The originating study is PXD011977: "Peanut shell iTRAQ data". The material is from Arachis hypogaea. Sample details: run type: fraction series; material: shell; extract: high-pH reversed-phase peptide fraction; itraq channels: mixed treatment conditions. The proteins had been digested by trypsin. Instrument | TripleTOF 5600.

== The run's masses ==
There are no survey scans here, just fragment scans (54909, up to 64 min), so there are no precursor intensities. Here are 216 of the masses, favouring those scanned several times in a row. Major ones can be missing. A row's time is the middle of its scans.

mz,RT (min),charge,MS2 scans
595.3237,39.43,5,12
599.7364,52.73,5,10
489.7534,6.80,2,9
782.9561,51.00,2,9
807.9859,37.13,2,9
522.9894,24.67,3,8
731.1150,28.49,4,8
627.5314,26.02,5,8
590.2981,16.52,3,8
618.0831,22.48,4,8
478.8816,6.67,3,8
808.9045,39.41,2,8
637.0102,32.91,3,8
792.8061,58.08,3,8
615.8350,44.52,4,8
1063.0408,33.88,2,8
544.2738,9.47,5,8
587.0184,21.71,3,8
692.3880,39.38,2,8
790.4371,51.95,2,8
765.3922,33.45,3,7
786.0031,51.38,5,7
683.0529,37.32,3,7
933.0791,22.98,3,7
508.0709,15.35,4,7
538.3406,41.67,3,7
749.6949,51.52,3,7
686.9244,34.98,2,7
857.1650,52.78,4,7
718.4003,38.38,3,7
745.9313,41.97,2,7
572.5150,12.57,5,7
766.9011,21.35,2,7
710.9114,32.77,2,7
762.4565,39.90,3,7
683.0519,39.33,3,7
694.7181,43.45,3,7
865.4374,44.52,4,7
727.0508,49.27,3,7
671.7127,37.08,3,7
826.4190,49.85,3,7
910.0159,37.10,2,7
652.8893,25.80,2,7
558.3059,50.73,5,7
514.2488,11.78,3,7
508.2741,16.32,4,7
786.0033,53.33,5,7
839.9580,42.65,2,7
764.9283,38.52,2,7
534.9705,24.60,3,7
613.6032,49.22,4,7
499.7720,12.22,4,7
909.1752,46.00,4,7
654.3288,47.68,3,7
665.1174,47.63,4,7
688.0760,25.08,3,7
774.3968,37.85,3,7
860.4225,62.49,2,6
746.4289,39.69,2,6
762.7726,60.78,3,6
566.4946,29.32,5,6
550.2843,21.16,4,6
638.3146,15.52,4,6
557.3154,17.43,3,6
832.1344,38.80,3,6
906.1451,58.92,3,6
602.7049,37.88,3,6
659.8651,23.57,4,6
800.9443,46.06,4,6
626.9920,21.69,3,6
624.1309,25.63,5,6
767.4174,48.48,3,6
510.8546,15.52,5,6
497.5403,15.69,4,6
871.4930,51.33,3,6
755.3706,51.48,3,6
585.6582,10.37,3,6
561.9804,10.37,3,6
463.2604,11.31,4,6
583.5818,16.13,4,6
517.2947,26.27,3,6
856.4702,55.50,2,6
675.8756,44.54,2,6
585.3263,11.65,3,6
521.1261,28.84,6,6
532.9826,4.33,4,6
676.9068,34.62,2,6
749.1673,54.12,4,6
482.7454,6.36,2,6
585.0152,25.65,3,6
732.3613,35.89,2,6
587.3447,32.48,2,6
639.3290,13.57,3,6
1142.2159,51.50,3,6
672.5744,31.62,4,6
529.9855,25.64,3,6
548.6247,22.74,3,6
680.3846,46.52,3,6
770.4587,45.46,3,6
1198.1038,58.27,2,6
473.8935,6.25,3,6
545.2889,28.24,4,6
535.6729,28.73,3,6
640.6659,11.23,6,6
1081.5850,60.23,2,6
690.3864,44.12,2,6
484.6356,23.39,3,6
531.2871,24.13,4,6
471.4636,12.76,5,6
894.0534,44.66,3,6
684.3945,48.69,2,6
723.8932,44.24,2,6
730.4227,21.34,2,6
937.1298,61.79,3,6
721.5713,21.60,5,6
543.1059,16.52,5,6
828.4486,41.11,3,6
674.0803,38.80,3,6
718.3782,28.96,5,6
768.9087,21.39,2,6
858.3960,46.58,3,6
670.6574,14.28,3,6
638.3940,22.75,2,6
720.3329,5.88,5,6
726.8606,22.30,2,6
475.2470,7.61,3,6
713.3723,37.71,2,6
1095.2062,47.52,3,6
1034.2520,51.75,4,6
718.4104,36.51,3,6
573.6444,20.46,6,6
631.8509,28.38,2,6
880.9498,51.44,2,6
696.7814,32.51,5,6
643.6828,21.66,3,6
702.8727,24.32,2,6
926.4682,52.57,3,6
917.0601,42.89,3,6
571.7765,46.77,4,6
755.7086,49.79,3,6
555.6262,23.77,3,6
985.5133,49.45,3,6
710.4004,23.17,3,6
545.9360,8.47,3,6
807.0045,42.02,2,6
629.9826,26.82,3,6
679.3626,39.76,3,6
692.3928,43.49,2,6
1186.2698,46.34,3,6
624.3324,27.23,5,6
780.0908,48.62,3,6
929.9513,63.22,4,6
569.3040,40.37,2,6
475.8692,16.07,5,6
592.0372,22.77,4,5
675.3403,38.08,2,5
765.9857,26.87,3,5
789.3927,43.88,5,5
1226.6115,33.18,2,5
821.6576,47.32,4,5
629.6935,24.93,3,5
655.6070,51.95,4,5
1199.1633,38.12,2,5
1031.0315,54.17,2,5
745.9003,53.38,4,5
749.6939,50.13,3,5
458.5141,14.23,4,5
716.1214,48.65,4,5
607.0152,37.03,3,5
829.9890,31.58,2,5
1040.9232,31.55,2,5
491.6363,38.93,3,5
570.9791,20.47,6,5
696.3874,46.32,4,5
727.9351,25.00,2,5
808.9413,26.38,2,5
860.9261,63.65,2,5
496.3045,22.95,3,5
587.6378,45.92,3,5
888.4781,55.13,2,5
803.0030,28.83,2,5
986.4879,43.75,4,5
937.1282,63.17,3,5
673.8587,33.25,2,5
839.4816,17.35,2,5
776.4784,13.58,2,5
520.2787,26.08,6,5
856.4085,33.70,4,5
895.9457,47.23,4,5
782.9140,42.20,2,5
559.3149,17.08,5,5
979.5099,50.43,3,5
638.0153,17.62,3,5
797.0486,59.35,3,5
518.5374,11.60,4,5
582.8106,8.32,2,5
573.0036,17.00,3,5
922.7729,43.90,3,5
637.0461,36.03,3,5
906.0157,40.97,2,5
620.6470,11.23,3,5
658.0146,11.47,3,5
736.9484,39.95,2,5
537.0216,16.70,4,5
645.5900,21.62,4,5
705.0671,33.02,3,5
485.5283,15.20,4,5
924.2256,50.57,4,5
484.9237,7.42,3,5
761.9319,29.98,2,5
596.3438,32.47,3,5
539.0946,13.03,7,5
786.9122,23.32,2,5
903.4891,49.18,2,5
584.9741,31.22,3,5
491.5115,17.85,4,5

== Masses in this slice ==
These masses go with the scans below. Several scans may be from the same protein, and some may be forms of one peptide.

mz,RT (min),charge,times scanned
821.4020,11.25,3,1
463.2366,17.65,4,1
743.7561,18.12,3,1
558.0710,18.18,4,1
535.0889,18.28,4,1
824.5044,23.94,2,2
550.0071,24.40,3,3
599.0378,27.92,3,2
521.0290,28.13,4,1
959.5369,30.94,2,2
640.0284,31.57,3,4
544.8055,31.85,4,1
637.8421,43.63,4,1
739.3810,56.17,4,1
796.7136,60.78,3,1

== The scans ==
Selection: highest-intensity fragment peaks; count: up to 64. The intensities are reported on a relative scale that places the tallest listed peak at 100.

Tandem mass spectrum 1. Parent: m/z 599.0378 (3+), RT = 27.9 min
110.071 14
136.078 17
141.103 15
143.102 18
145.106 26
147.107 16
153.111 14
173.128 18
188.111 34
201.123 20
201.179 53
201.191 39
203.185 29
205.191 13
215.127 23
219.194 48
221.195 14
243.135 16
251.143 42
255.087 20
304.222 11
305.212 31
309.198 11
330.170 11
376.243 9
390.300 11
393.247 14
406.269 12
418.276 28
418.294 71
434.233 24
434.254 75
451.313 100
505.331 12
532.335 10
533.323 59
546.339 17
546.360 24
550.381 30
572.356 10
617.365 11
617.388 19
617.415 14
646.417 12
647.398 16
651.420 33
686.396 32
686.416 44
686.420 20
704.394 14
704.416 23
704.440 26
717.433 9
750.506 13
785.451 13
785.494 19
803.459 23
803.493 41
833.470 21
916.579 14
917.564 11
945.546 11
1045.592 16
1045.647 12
Best match: [iTRAQ8plex]-IQASVLEVTVK[iTRAQ8plex]
Match confidence: 99%
From: C2 domain-containing protein (Ahy_A06g026665, A0A445CL95)
What each peak is:
305.21 intact tag
390.30 a1+
418.29 b1+
451.31 y1+
546.34 y7++
546.36 b2+
550.38 y2+
617.39 b3+
651.42 y3+
686.42 b4-H2O+
704.42 b4+
750.51 y4+
785.49 b5-H2O+
803.49 b5+
916.58 b6+
1045.59 b7+

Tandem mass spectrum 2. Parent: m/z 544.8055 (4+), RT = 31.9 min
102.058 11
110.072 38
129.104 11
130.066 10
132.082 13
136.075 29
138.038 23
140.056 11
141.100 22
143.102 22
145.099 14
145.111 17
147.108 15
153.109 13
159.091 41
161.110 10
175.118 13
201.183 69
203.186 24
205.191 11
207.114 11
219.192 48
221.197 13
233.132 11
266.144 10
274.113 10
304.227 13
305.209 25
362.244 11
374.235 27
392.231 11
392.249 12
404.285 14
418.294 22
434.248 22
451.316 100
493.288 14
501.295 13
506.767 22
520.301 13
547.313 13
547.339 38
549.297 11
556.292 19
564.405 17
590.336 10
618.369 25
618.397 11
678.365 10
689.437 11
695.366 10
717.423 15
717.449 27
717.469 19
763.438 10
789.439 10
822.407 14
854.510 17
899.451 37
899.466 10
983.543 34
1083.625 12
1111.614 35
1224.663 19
Best match: [iTRAQ8plex]-LEAVHEQLMEQIK[iTRAQ8plex]
Match confidence: 99%
From: C2 domain-containing protein (Ahy_A03g011334, A0A445DQI9)
What each peak is:
110.07 imm(H)
418.29 b1+
451.32 y1+
547.34 b2+
564.41 y2+
618.37 b3+
678.37 b9++
717.45 b4+
854.51 b5+
983.54 b6+
1111.61 b7+

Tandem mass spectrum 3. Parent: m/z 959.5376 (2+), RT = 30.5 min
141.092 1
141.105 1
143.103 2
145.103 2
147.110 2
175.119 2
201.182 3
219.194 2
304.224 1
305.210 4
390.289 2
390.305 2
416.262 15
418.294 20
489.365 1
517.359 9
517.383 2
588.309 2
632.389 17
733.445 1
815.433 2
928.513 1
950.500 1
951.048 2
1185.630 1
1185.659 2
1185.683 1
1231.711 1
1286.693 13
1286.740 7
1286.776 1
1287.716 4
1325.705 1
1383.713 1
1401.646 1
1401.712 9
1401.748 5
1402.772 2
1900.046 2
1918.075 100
Best match: [iTRAQ8plex]-IVN[Deamidated]TGTVLQVGDGIAR
Match confidence: 99%
From: ATP synthase subunit alpha, chloroplastic (atpA, A0A191UJ70)
What each peak is:
175.12 y1+
305.21 intact tag
390.31 a1+
416.26 y4+
418.29 b1+
489.37 a2+
517.36 b2+
588.31 y6+
632.39 b3+
733.45 b4+
815.43 y8+
928.51 y9+
951.05 parent-NH3++
1185.66 y12+
1231.71 b9+
1286.69 y13+
1383.71 y14-H2O+
1401.75 y14+
1918.08 parent+

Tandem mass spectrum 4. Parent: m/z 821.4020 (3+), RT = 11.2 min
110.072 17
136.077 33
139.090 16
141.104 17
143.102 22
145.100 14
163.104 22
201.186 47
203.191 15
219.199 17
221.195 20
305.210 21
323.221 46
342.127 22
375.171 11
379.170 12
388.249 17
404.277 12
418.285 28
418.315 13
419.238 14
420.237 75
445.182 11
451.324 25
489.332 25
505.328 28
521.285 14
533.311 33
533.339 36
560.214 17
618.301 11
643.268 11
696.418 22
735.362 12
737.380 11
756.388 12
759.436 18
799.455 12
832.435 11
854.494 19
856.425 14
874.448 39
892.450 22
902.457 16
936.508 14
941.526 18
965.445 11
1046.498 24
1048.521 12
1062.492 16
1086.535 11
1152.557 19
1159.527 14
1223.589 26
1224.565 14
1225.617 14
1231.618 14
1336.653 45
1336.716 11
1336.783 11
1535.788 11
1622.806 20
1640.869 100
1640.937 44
Best match: [iTRAQ8plex]-DIPEDPNYSDASGTGTSK[iTRAQ8plex]
Match confidence: 90%
From: DDHD domain-containing protein (Ahy_B03g067318, A0A445A6Q4)
What each peak is:
136.08 imm(Y)
419.24 y6-NH3++
420.24 b1+
451.32 y1+
505.33 a2+
696.42 y4+
854.49 y6+
856.43 b5-H2O+
874.45 b5+
941.53 y7+
965.45 y16++
1231.62 parent++

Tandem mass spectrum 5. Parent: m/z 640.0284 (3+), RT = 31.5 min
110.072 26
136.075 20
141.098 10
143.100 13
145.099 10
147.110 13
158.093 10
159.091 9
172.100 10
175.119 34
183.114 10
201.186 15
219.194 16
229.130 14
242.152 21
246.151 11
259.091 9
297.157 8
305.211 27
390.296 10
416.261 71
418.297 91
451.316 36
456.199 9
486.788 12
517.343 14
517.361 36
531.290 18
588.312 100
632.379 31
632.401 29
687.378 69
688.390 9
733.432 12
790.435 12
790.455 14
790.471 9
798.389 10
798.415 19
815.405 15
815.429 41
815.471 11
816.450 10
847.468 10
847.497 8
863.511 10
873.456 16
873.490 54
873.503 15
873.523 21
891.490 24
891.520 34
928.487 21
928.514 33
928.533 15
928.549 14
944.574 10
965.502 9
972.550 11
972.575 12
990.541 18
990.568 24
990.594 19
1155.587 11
Same neutral mass as scan 3, in a different charge state. The peaks in common include that scan's b2+, b3+, b4+, y1+, y4+, y6+, y8+ and y9+.
Best match: [iTRAQ8plex]-IVN[Deamidated]TGTVLQVGDGIAR
Match confidence: 99%
From: ATP synthase subunit alpha, chloroplastic (atpA, A0A191UJ70)
What each peak is:
158.09 y1-NH3+
175.12 y1+
229.13 y2-NH3+
242.15 int LQ
246.15 y2+
305.21 intact tag
390.30 a1+
416.26 y4+
418.30 b1+
517.36 b2+
531.29 y5+
588.31 y6+
632.40 b3+
687.38 y7+
733.43 b4+
790.46 b5+
798.42 y8-NH3+
815.43 y8+
863.51 a6+
873.50 b6-H2O+
891.52 b6+
928.51 y9+
972.58 b7-H2O+
990.57 b7+

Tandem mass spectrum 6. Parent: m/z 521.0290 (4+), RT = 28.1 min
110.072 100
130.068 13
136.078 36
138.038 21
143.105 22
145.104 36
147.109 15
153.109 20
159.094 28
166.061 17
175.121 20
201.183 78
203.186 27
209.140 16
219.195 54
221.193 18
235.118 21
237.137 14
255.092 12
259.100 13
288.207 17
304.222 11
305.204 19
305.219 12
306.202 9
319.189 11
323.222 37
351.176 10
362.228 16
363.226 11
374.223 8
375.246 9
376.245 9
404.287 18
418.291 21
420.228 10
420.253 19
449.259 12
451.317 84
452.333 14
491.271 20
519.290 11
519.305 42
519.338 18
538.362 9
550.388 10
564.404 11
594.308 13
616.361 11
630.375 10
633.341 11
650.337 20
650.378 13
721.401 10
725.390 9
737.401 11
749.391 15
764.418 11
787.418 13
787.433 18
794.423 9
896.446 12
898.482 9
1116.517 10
Best match: [iTRAQ8plex]-VDPHVIDDVHQFVTR
Match confidence: 55%
From: glycine--tRNA ligase (Ahy_B09g095380, A0A444XDP1), if the peptide is right
What each peak is:
110.07 imm(H)
175.12 y1+
404.29 b1+
519.31 b2+
616.36 b3+
633.34 y5-NH3+
787.42 y6+

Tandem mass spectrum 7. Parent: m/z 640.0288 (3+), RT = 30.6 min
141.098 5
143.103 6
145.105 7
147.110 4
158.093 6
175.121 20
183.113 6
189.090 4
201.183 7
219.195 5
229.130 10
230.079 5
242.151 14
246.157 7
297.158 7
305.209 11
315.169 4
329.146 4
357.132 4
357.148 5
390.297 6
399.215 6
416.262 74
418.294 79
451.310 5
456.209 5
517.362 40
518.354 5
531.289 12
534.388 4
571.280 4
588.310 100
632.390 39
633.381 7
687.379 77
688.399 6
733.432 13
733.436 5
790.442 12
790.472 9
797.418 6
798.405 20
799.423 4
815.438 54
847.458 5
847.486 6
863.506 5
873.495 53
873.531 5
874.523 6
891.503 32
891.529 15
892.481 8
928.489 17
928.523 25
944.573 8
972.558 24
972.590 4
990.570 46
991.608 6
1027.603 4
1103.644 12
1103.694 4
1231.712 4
Same precursor as scan 5. Shared peaks include that scan's y1+, y2+, y4+, y5+, y6+, y7+, y8+ and y9+.
Best match: [iTRAQ8plex]-IVN[Deamidated]TGTVLQVGDGIAR
Match confidence: 99%
From: ATP synthase subunit alpha, chloroplastic (atpA, A0A191UJ70)
What each peak is:
158.09 y1-NH3+
175.12 y1+
229.13 y2-NH3+
230.08 int GDG
242.15 int LQ
246.16 y2+
329.15 int VGDG
390.30 a1+
399.22 y8-H2O++
416.26 y4+
418.29 b1+
517.36 b2+
531.29 y5+
571.28 y6-NH3+
588.31 y6+
632.39 b3+
687.38 y7+
733.44 b4+
790.47 b5+
797.42 y8-H2O+
798.41 y8-NH3+
815.44 y8+
873.50 b6-H2O+
891.50 b6+
928.52 y9+
972.56 b7-H2O+
990.57 b7+
1027.60 y10+
1103.64 b8+
1231.71 b9+

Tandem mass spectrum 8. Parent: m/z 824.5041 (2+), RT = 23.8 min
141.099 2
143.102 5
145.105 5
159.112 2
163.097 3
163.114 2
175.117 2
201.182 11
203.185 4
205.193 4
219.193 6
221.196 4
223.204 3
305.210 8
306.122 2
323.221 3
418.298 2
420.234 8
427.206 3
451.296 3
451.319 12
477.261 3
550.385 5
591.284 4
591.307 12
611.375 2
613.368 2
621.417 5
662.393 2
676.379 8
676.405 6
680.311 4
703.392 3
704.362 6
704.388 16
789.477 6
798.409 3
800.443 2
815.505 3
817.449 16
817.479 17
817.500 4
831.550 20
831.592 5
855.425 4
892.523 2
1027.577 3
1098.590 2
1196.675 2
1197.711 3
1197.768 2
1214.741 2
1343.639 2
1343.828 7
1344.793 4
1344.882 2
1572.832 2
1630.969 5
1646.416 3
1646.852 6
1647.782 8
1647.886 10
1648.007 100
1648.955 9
Best match: [iTRAQ8plex]-DGNLIPLAVK[iTRAQ8plex]
Match confidence: 99%
From: Protein groES (Ahy_A02g007804, A0A445EDG5)
What each peak is:
305.21 intact tag
420.23 b1+
451.32 y1+
477.26 b2+
550.39 y2+
591.31 b3+
621.42 y3+
704.39 b4+
789.48 a5+
800.44 b5-NH3+
815.51 parent-H2O++
817.48 b5+
831.55 y5+
1197.71 b9+

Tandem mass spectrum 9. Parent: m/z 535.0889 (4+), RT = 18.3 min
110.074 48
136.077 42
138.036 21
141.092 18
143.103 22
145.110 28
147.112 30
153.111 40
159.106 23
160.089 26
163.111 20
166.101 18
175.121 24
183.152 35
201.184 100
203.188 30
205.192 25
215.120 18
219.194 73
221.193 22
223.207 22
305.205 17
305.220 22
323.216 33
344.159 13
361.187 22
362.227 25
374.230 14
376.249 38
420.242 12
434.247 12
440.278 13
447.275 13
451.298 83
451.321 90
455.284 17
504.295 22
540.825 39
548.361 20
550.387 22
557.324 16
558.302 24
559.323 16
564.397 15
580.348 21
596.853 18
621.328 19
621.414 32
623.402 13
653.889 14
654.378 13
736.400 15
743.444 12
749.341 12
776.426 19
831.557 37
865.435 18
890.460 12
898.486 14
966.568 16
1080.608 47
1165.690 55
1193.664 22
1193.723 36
Against scan 8, this peptide measures about 489.33 Da heavier. The peaks in common include that scan's y1+, y2+, y3+ and y5+. Shifted by that mass: that scan's b4+ to 1193.72 (b6+ here).
Best match: [iTRAQ8plex]-GK[iTRAQ8plex]DGNLIPLAVK[iTRAQ8plex]
Match confidence: 99%
From: Protein groES (Ahy_A02g007804, A0A445EDG5)
What each peak is:
362.23 b1+
451.32 y1+
455.28 b3++
540.83 b5++
550.39 y2+
621.41 y3+
653.89 b7++
831.56 y5+
966.57 b4+
1080.61 b5+
1193.72 b6+

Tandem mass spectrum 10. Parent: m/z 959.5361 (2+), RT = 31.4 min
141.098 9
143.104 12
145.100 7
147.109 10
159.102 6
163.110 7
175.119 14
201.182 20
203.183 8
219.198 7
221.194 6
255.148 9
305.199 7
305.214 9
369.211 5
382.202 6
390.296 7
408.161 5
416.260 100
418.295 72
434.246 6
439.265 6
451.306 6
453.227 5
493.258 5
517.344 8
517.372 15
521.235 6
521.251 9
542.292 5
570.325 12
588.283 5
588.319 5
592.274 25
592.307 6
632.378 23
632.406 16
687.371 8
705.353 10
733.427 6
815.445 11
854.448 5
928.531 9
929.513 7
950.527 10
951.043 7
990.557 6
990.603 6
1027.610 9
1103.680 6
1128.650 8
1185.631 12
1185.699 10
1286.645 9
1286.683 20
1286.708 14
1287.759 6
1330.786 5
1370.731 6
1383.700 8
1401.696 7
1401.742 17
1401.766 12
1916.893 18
The same precursor as scan 3. Recurring here: that scan's b2+, y1+, y4+, y6+, y8+, y9+, y13+ and y14+.
Best match: [iTRAQ8plex]-IVN[Deamidated]TGTVLQVGDGIAR
Match confidence: 99%
From: ATP synthase subunit alpha, chloroplastic (atpA, A0A191UJ70)
What each peak is:
175.12 y1+
305.21 intact tag
390.30 a1+
416.26 y4+
418.30 b1+
517.37 b2+
588.32 y6+
632.41 b3+
687.37 y7+
733.43 b4+
815.45 y8+
928.53 y9+
950.53 parent-H2O++
951.04 parent-NH3++
990.60 b7+
1027.61 y10+
1103.68 b8+
1128.65 y11+
1286.71 y13+
1330.79 b10+
1383.70 y14-H2O+
1401.74 y14+

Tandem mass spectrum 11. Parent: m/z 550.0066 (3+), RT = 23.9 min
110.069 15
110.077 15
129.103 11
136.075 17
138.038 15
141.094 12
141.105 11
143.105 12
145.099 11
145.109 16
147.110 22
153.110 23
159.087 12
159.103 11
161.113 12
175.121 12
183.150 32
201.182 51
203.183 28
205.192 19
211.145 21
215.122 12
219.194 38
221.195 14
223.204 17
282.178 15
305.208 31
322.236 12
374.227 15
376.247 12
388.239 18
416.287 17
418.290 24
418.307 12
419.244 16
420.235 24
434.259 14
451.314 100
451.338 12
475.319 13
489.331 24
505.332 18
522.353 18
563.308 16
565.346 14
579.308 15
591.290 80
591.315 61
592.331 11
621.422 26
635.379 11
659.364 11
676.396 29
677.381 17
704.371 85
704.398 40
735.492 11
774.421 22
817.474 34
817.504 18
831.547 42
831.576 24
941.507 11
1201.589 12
Same neutral mass as scan 8, in a different charge state and at about the same time. Shared peaks include that scan's b1+, b3+, b4+, b5+, y1+, y3+ and y5+.
Best match: [iTRAQ8plex]-DGNLIPLAVK[iTRAQ8plex]
Match confidence: 95%
From: Protein groES (Ahy_A02g007804, A0A445EDG5)
What each peak is:
416.29 y5++
420.24 b1+
451.31 y1+
563.31 a3+
591.32 b3+
621.42 y3+
676.40 a4+
704.40 b4+
817.47 b5+
831.55 y5+

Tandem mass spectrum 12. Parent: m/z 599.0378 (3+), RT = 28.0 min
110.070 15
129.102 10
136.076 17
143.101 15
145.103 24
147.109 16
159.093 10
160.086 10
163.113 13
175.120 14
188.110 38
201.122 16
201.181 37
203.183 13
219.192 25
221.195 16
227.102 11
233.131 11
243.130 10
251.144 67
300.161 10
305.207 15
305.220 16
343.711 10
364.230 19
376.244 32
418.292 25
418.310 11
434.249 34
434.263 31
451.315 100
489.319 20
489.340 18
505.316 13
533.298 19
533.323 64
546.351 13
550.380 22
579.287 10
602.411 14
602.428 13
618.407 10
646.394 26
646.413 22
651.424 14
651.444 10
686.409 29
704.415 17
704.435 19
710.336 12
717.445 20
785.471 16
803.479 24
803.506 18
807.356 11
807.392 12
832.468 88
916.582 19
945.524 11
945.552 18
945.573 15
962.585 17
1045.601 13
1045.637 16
The same precursor as scan 1 and at about the same time. Shared peaks include scan 1's b1+, b2+, b4+, b5+, b6+, y1+ and y2+.
Best match: [iTRAQ8plex]-IQASVLEVTVK[iTRAQ8plex]
Match confidence: 99%
From: C2 domain-containing protein (Ahy_A06g026665, A0A445CL95)
What each peak is:
418.29 b1+
451.32 y1+
546.35 b2+
550.38 y2+
651.44 y3+
686.41 b4-H2O+
704.42 b4+
785.47 b5-H2O+
803.51 b5+
916.58 b6+
1045.64 b7+

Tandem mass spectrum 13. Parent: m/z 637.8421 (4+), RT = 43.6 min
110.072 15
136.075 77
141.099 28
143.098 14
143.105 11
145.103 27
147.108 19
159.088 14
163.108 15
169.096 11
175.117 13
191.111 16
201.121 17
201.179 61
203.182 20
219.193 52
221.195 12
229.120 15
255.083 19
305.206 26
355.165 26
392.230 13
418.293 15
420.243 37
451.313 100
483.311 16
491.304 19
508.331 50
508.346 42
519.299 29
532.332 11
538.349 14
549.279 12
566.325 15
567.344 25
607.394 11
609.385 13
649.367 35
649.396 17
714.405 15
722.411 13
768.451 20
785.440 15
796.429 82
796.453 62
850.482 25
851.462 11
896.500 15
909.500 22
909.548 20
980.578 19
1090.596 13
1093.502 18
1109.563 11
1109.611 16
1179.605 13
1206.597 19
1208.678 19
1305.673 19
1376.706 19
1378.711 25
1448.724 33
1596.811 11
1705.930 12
Best match: [iTRAQ8plex]-SVTGFLAEVYSPAADEVGK[iTRAQ8plex]
Match confidence: 99%
From: RNA helicase (Ahy_A06g027246, A0A445CN09)
What each peak is:
136.08 imm(Y)
451.31 y1+
491.30 b2+
508.35 y2+
768.45 a5+
796.45 b5+
851.46 y5+
909.55 b6+
980.58 b7+
1090.60 y8+
1109.61 b8+
1208.68 b9+

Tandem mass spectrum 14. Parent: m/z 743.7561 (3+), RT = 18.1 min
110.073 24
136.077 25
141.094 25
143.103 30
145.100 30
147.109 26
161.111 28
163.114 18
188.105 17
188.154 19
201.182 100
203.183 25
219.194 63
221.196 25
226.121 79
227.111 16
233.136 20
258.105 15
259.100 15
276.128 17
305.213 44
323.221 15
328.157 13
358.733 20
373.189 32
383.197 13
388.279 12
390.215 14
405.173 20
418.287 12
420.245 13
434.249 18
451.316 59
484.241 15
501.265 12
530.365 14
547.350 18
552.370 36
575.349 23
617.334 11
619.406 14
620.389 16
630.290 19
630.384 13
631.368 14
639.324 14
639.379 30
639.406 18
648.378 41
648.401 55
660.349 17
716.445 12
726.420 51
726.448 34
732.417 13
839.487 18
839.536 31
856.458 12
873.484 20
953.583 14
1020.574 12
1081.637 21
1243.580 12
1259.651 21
Best match: TNK[iTRAQ8plex]PQFQEIISSTK[iTRAQ8plex]
Match confidence: 99%
From: ATP synthase subunit alpha, chloroplastic (atpA, A0A191UJ70)
What each peak is:
188.11 a2+
305.21 intact tag
405.17 int FQE
451.32 y1+
552.37 y2+
630.29 int PQFQE
630.38 b3-H2O+
631.37 b3-NH3+
639.41 y3+
648.40 b3+
726.42 y4+
1020.57 b6+
1081.64 y7+
1259.65 b8-H2O+

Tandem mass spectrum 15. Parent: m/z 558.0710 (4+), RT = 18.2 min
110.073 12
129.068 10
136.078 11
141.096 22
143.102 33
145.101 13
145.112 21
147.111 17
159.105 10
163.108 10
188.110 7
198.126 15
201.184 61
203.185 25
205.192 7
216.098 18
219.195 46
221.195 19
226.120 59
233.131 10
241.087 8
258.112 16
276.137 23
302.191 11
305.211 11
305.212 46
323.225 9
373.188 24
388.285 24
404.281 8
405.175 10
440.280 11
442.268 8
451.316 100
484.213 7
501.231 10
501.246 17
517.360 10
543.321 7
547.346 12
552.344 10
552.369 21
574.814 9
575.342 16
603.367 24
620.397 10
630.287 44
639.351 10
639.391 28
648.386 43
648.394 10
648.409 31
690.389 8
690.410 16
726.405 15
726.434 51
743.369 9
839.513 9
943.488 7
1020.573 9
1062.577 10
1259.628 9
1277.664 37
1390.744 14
Same neutral mass as scan 14, in a different charge state and at about the same time. Shared peaks include that scan's b3+, b6+, y1+, y2+, y3+ and y4+.
Best match: TNK[iTRAQ8plex]PQFQEIISSTK[iTRAQ8plex]
Match confidence: 99%
From: ATP synthase subunit alpha, chloroplastic (atpA, A0A191UJ70)
What each peak is:
216.10 b2+
305.21 intact tag
373.19 int PQF
405.18 int FQE
451.32 y1+
501.25 int PQFQ
552.37 y2+
574.81 b7++
620.40 a3+
630.29 int PQFQE
639.35 b8++
639.39 y3+
648.39 b3+
726.43 y4+
743.37 int PQFQEI
839.51 y5+
1020.57 b6+
1277.66 b8+
1390.74 b9+

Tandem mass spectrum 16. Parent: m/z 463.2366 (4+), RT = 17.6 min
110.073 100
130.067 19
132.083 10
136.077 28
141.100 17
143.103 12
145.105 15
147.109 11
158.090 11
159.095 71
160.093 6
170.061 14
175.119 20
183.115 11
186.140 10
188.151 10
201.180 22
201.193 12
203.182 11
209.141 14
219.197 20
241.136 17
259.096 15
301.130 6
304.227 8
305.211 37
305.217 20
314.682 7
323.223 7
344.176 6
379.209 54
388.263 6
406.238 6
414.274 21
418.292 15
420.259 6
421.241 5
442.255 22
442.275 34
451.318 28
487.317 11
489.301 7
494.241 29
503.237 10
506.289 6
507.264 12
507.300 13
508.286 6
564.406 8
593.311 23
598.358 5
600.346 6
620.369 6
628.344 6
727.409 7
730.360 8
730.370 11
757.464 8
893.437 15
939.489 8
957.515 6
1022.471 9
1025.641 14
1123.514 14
Best match: [iTRAQ8plex]-HWVTEYHVDGFR
Match confidence: 90%
From: isoamylase (Ahy_A07g033472, A0A445C9C7)
What each peak is:
110.07 imm(H)
136.08 imm(Y)
158.09 y1-NH3+
175.12 y1+
301.13 int YH
305.21 intact tag
314.68 b2++
379.21 y3+
414.27 a1+
442.28 b1+
494.24 y4+
593.31 y5+
600.35 a2+
628.34 b2+
727.41 b3+
730.36 y6+
893.44 y7+
939.49 b5-H2O+
957.52 b5+
1022.47 y8+
1123.51 y9+

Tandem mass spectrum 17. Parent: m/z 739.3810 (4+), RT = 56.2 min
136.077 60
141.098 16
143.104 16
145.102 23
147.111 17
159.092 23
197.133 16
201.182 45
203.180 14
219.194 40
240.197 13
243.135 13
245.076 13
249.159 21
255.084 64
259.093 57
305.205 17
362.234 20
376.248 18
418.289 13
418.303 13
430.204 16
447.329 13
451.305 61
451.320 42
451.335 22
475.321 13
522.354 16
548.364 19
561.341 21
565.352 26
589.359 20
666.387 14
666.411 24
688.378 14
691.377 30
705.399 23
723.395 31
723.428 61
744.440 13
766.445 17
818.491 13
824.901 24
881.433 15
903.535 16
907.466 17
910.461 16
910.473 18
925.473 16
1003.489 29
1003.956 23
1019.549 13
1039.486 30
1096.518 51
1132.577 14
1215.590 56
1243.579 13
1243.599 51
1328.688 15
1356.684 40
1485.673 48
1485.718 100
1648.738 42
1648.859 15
Best match: [iTRAQ8plex]-AQGPHDEGFLEYLEDIIGTNK[iTRAQ8plex]
Match confidence: 99%
From: Structural maintenance of chromosomes protein (Ahy_A10g047678, A0A445B334)
What each peak is:
136.08 imm(Y)
376.25 b1+
451.32 y1+
565.35 y2+
666.41 y3+
723.43 y4+
818.49 y5-H2O+
824.90 b12++
881.43 b13++
910.47 b6+
1003.49 b15++
1096.52 b8+
1243.60 b9+
1328.69 a10+
1356.68 b10+
1485.72 b11+

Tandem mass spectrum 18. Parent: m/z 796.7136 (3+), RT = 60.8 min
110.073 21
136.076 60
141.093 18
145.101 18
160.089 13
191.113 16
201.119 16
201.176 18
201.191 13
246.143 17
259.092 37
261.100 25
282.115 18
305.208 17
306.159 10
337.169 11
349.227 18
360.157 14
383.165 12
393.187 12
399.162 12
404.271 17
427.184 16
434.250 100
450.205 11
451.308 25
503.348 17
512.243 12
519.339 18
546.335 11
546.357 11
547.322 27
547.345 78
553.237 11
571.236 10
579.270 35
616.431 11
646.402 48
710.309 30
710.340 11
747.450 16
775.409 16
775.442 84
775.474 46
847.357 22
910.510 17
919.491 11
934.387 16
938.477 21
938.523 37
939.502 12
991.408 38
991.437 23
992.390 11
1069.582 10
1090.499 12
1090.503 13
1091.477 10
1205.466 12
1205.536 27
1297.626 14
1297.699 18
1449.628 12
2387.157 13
Best match: [iTRAQ8plex]-EIVEYMLDVGSHMWSMR as its M+1 isotope
Match confidence: 99%
From: C2 domain-containing protein (Ahy_A06g026665, A0A445CL95)
What each peak is:
110.07 imm(H)
136.08 imm(Y)
306.16 y2+
360.16 int MLD
393.19 y3+
434.25 b1+
519.34 a2+
547.35 b2+
579.27 y4+
646.40 b3+
710.31 y5+
747.45 a4+
775.44 b4+
847.36 y6+
910.51 a5+
934.39 y7+
938.52 b5+
991.44 y8+
1090.50 y9+
1205.54 y10+
1449.63 y12+
2387.16 parent+

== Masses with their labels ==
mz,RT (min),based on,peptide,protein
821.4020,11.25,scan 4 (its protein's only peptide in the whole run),[iTRAQ8plex]-DIPEDPNYSDASGTGTSK[iTRAQ8plex],DDHD domain-containing protein (A0A445A6Q4) (rests on one peptide)
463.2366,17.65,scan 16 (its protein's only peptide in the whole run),[iTRAQ8plex]-HWVTEYHVDGFR,isoamylase (A0A445C9C7) (rests on one peptide)
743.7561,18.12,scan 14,TNK[iTRAQ8plex]PQFQEIISSTK[iTRAQ8plex],atpA
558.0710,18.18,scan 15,TNK[iTRAQ8plex]PQFQEIISSTK[iTRAQ8plex],atpA
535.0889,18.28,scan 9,[iTRAQ8plex]-GK[iTRAQ8plex]DGNLIPLAVK[iTRAQ8plex],Protein groES (A0A445EDG5)
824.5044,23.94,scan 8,[iTRAQ8plex]-DGNLIPLAVK[iTRAQ8plex],Protein groES (A0A445EDG5)
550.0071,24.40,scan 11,[iTRAQ8plex]-DGNLIPLAVK[iTRAQ8plex],Protein groES (A0A445EDG5)
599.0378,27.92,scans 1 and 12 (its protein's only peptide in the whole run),[iTRAQ8plex]-IQASVLEVTVK[iTRAQ8plex],C2 domain-containing protein (A0A445CL95) (rests on one peptide)
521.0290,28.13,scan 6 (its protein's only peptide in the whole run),[iTRAQ8plex]-VDPHVIDDVHQFVTR (uncertain),"glycine--tRNA ligase (A0A444XDP1), if the peptide is right (rests on one peptide)"
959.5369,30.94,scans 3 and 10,[iTRAQ8plex]-IVN[Deamidated]TGTVLQVGDGIAR,atpA
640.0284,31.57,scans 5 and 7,[iTRAQ8plex]-IVN[Deamidated]TGTVLQVGDGIAR,atpA
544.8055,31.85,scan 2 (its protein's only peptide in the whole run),[iTRAQ8plex]-LEAVHEQLMEQIK[iTRAQ8plex],C2 domain-containing protein (A0A445DQI9) (rests on one peptide)
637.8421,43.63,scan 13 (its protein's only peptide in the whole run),[iTRAQ8plex]-SVTGFLAEVYSPAADEVGK[iTRAQ8plex],RNA helicase (A0A445CN09) (rests on one peptide)
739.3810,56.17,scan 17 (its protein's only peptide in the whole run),[iTRAQ8plex]-AQGPHDEGFLEYLEDIIGTNK[iTRAQ8plex],Structural maintenance of chromosomes protein (A0A445B334) (rests on one peptide)
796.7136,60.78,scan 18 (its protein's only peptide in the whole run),[iTRAQ8plex]-EIVEYMLDVGSHMWSMR as its M+1 isotope,C2 domain-containing protein (A0A445CL95) (rests on one peptide)

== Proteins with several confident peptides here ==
- Scans 1, 12 and 18: 2 peptides of C2 domain-containing protein (Ahy_A06g026665, A0A445CL95). These scans cover residues 97-107 and 552-568 of its 776 residues.
- Scans 3, 5, 7, 10, 14 and 15: 2 peptides of ATP synthase subunit alpha, chloroplastic (atpA, A0A191UJ70). These scans cover residues 26-41 and 467-480 of its 510 residues.
- Scans 8, 9 and 11: 2 peptides of Protein groES (Ahy_A02g007804, A0A445EDG5). These scans cover residues 50-61 of its 97 residues.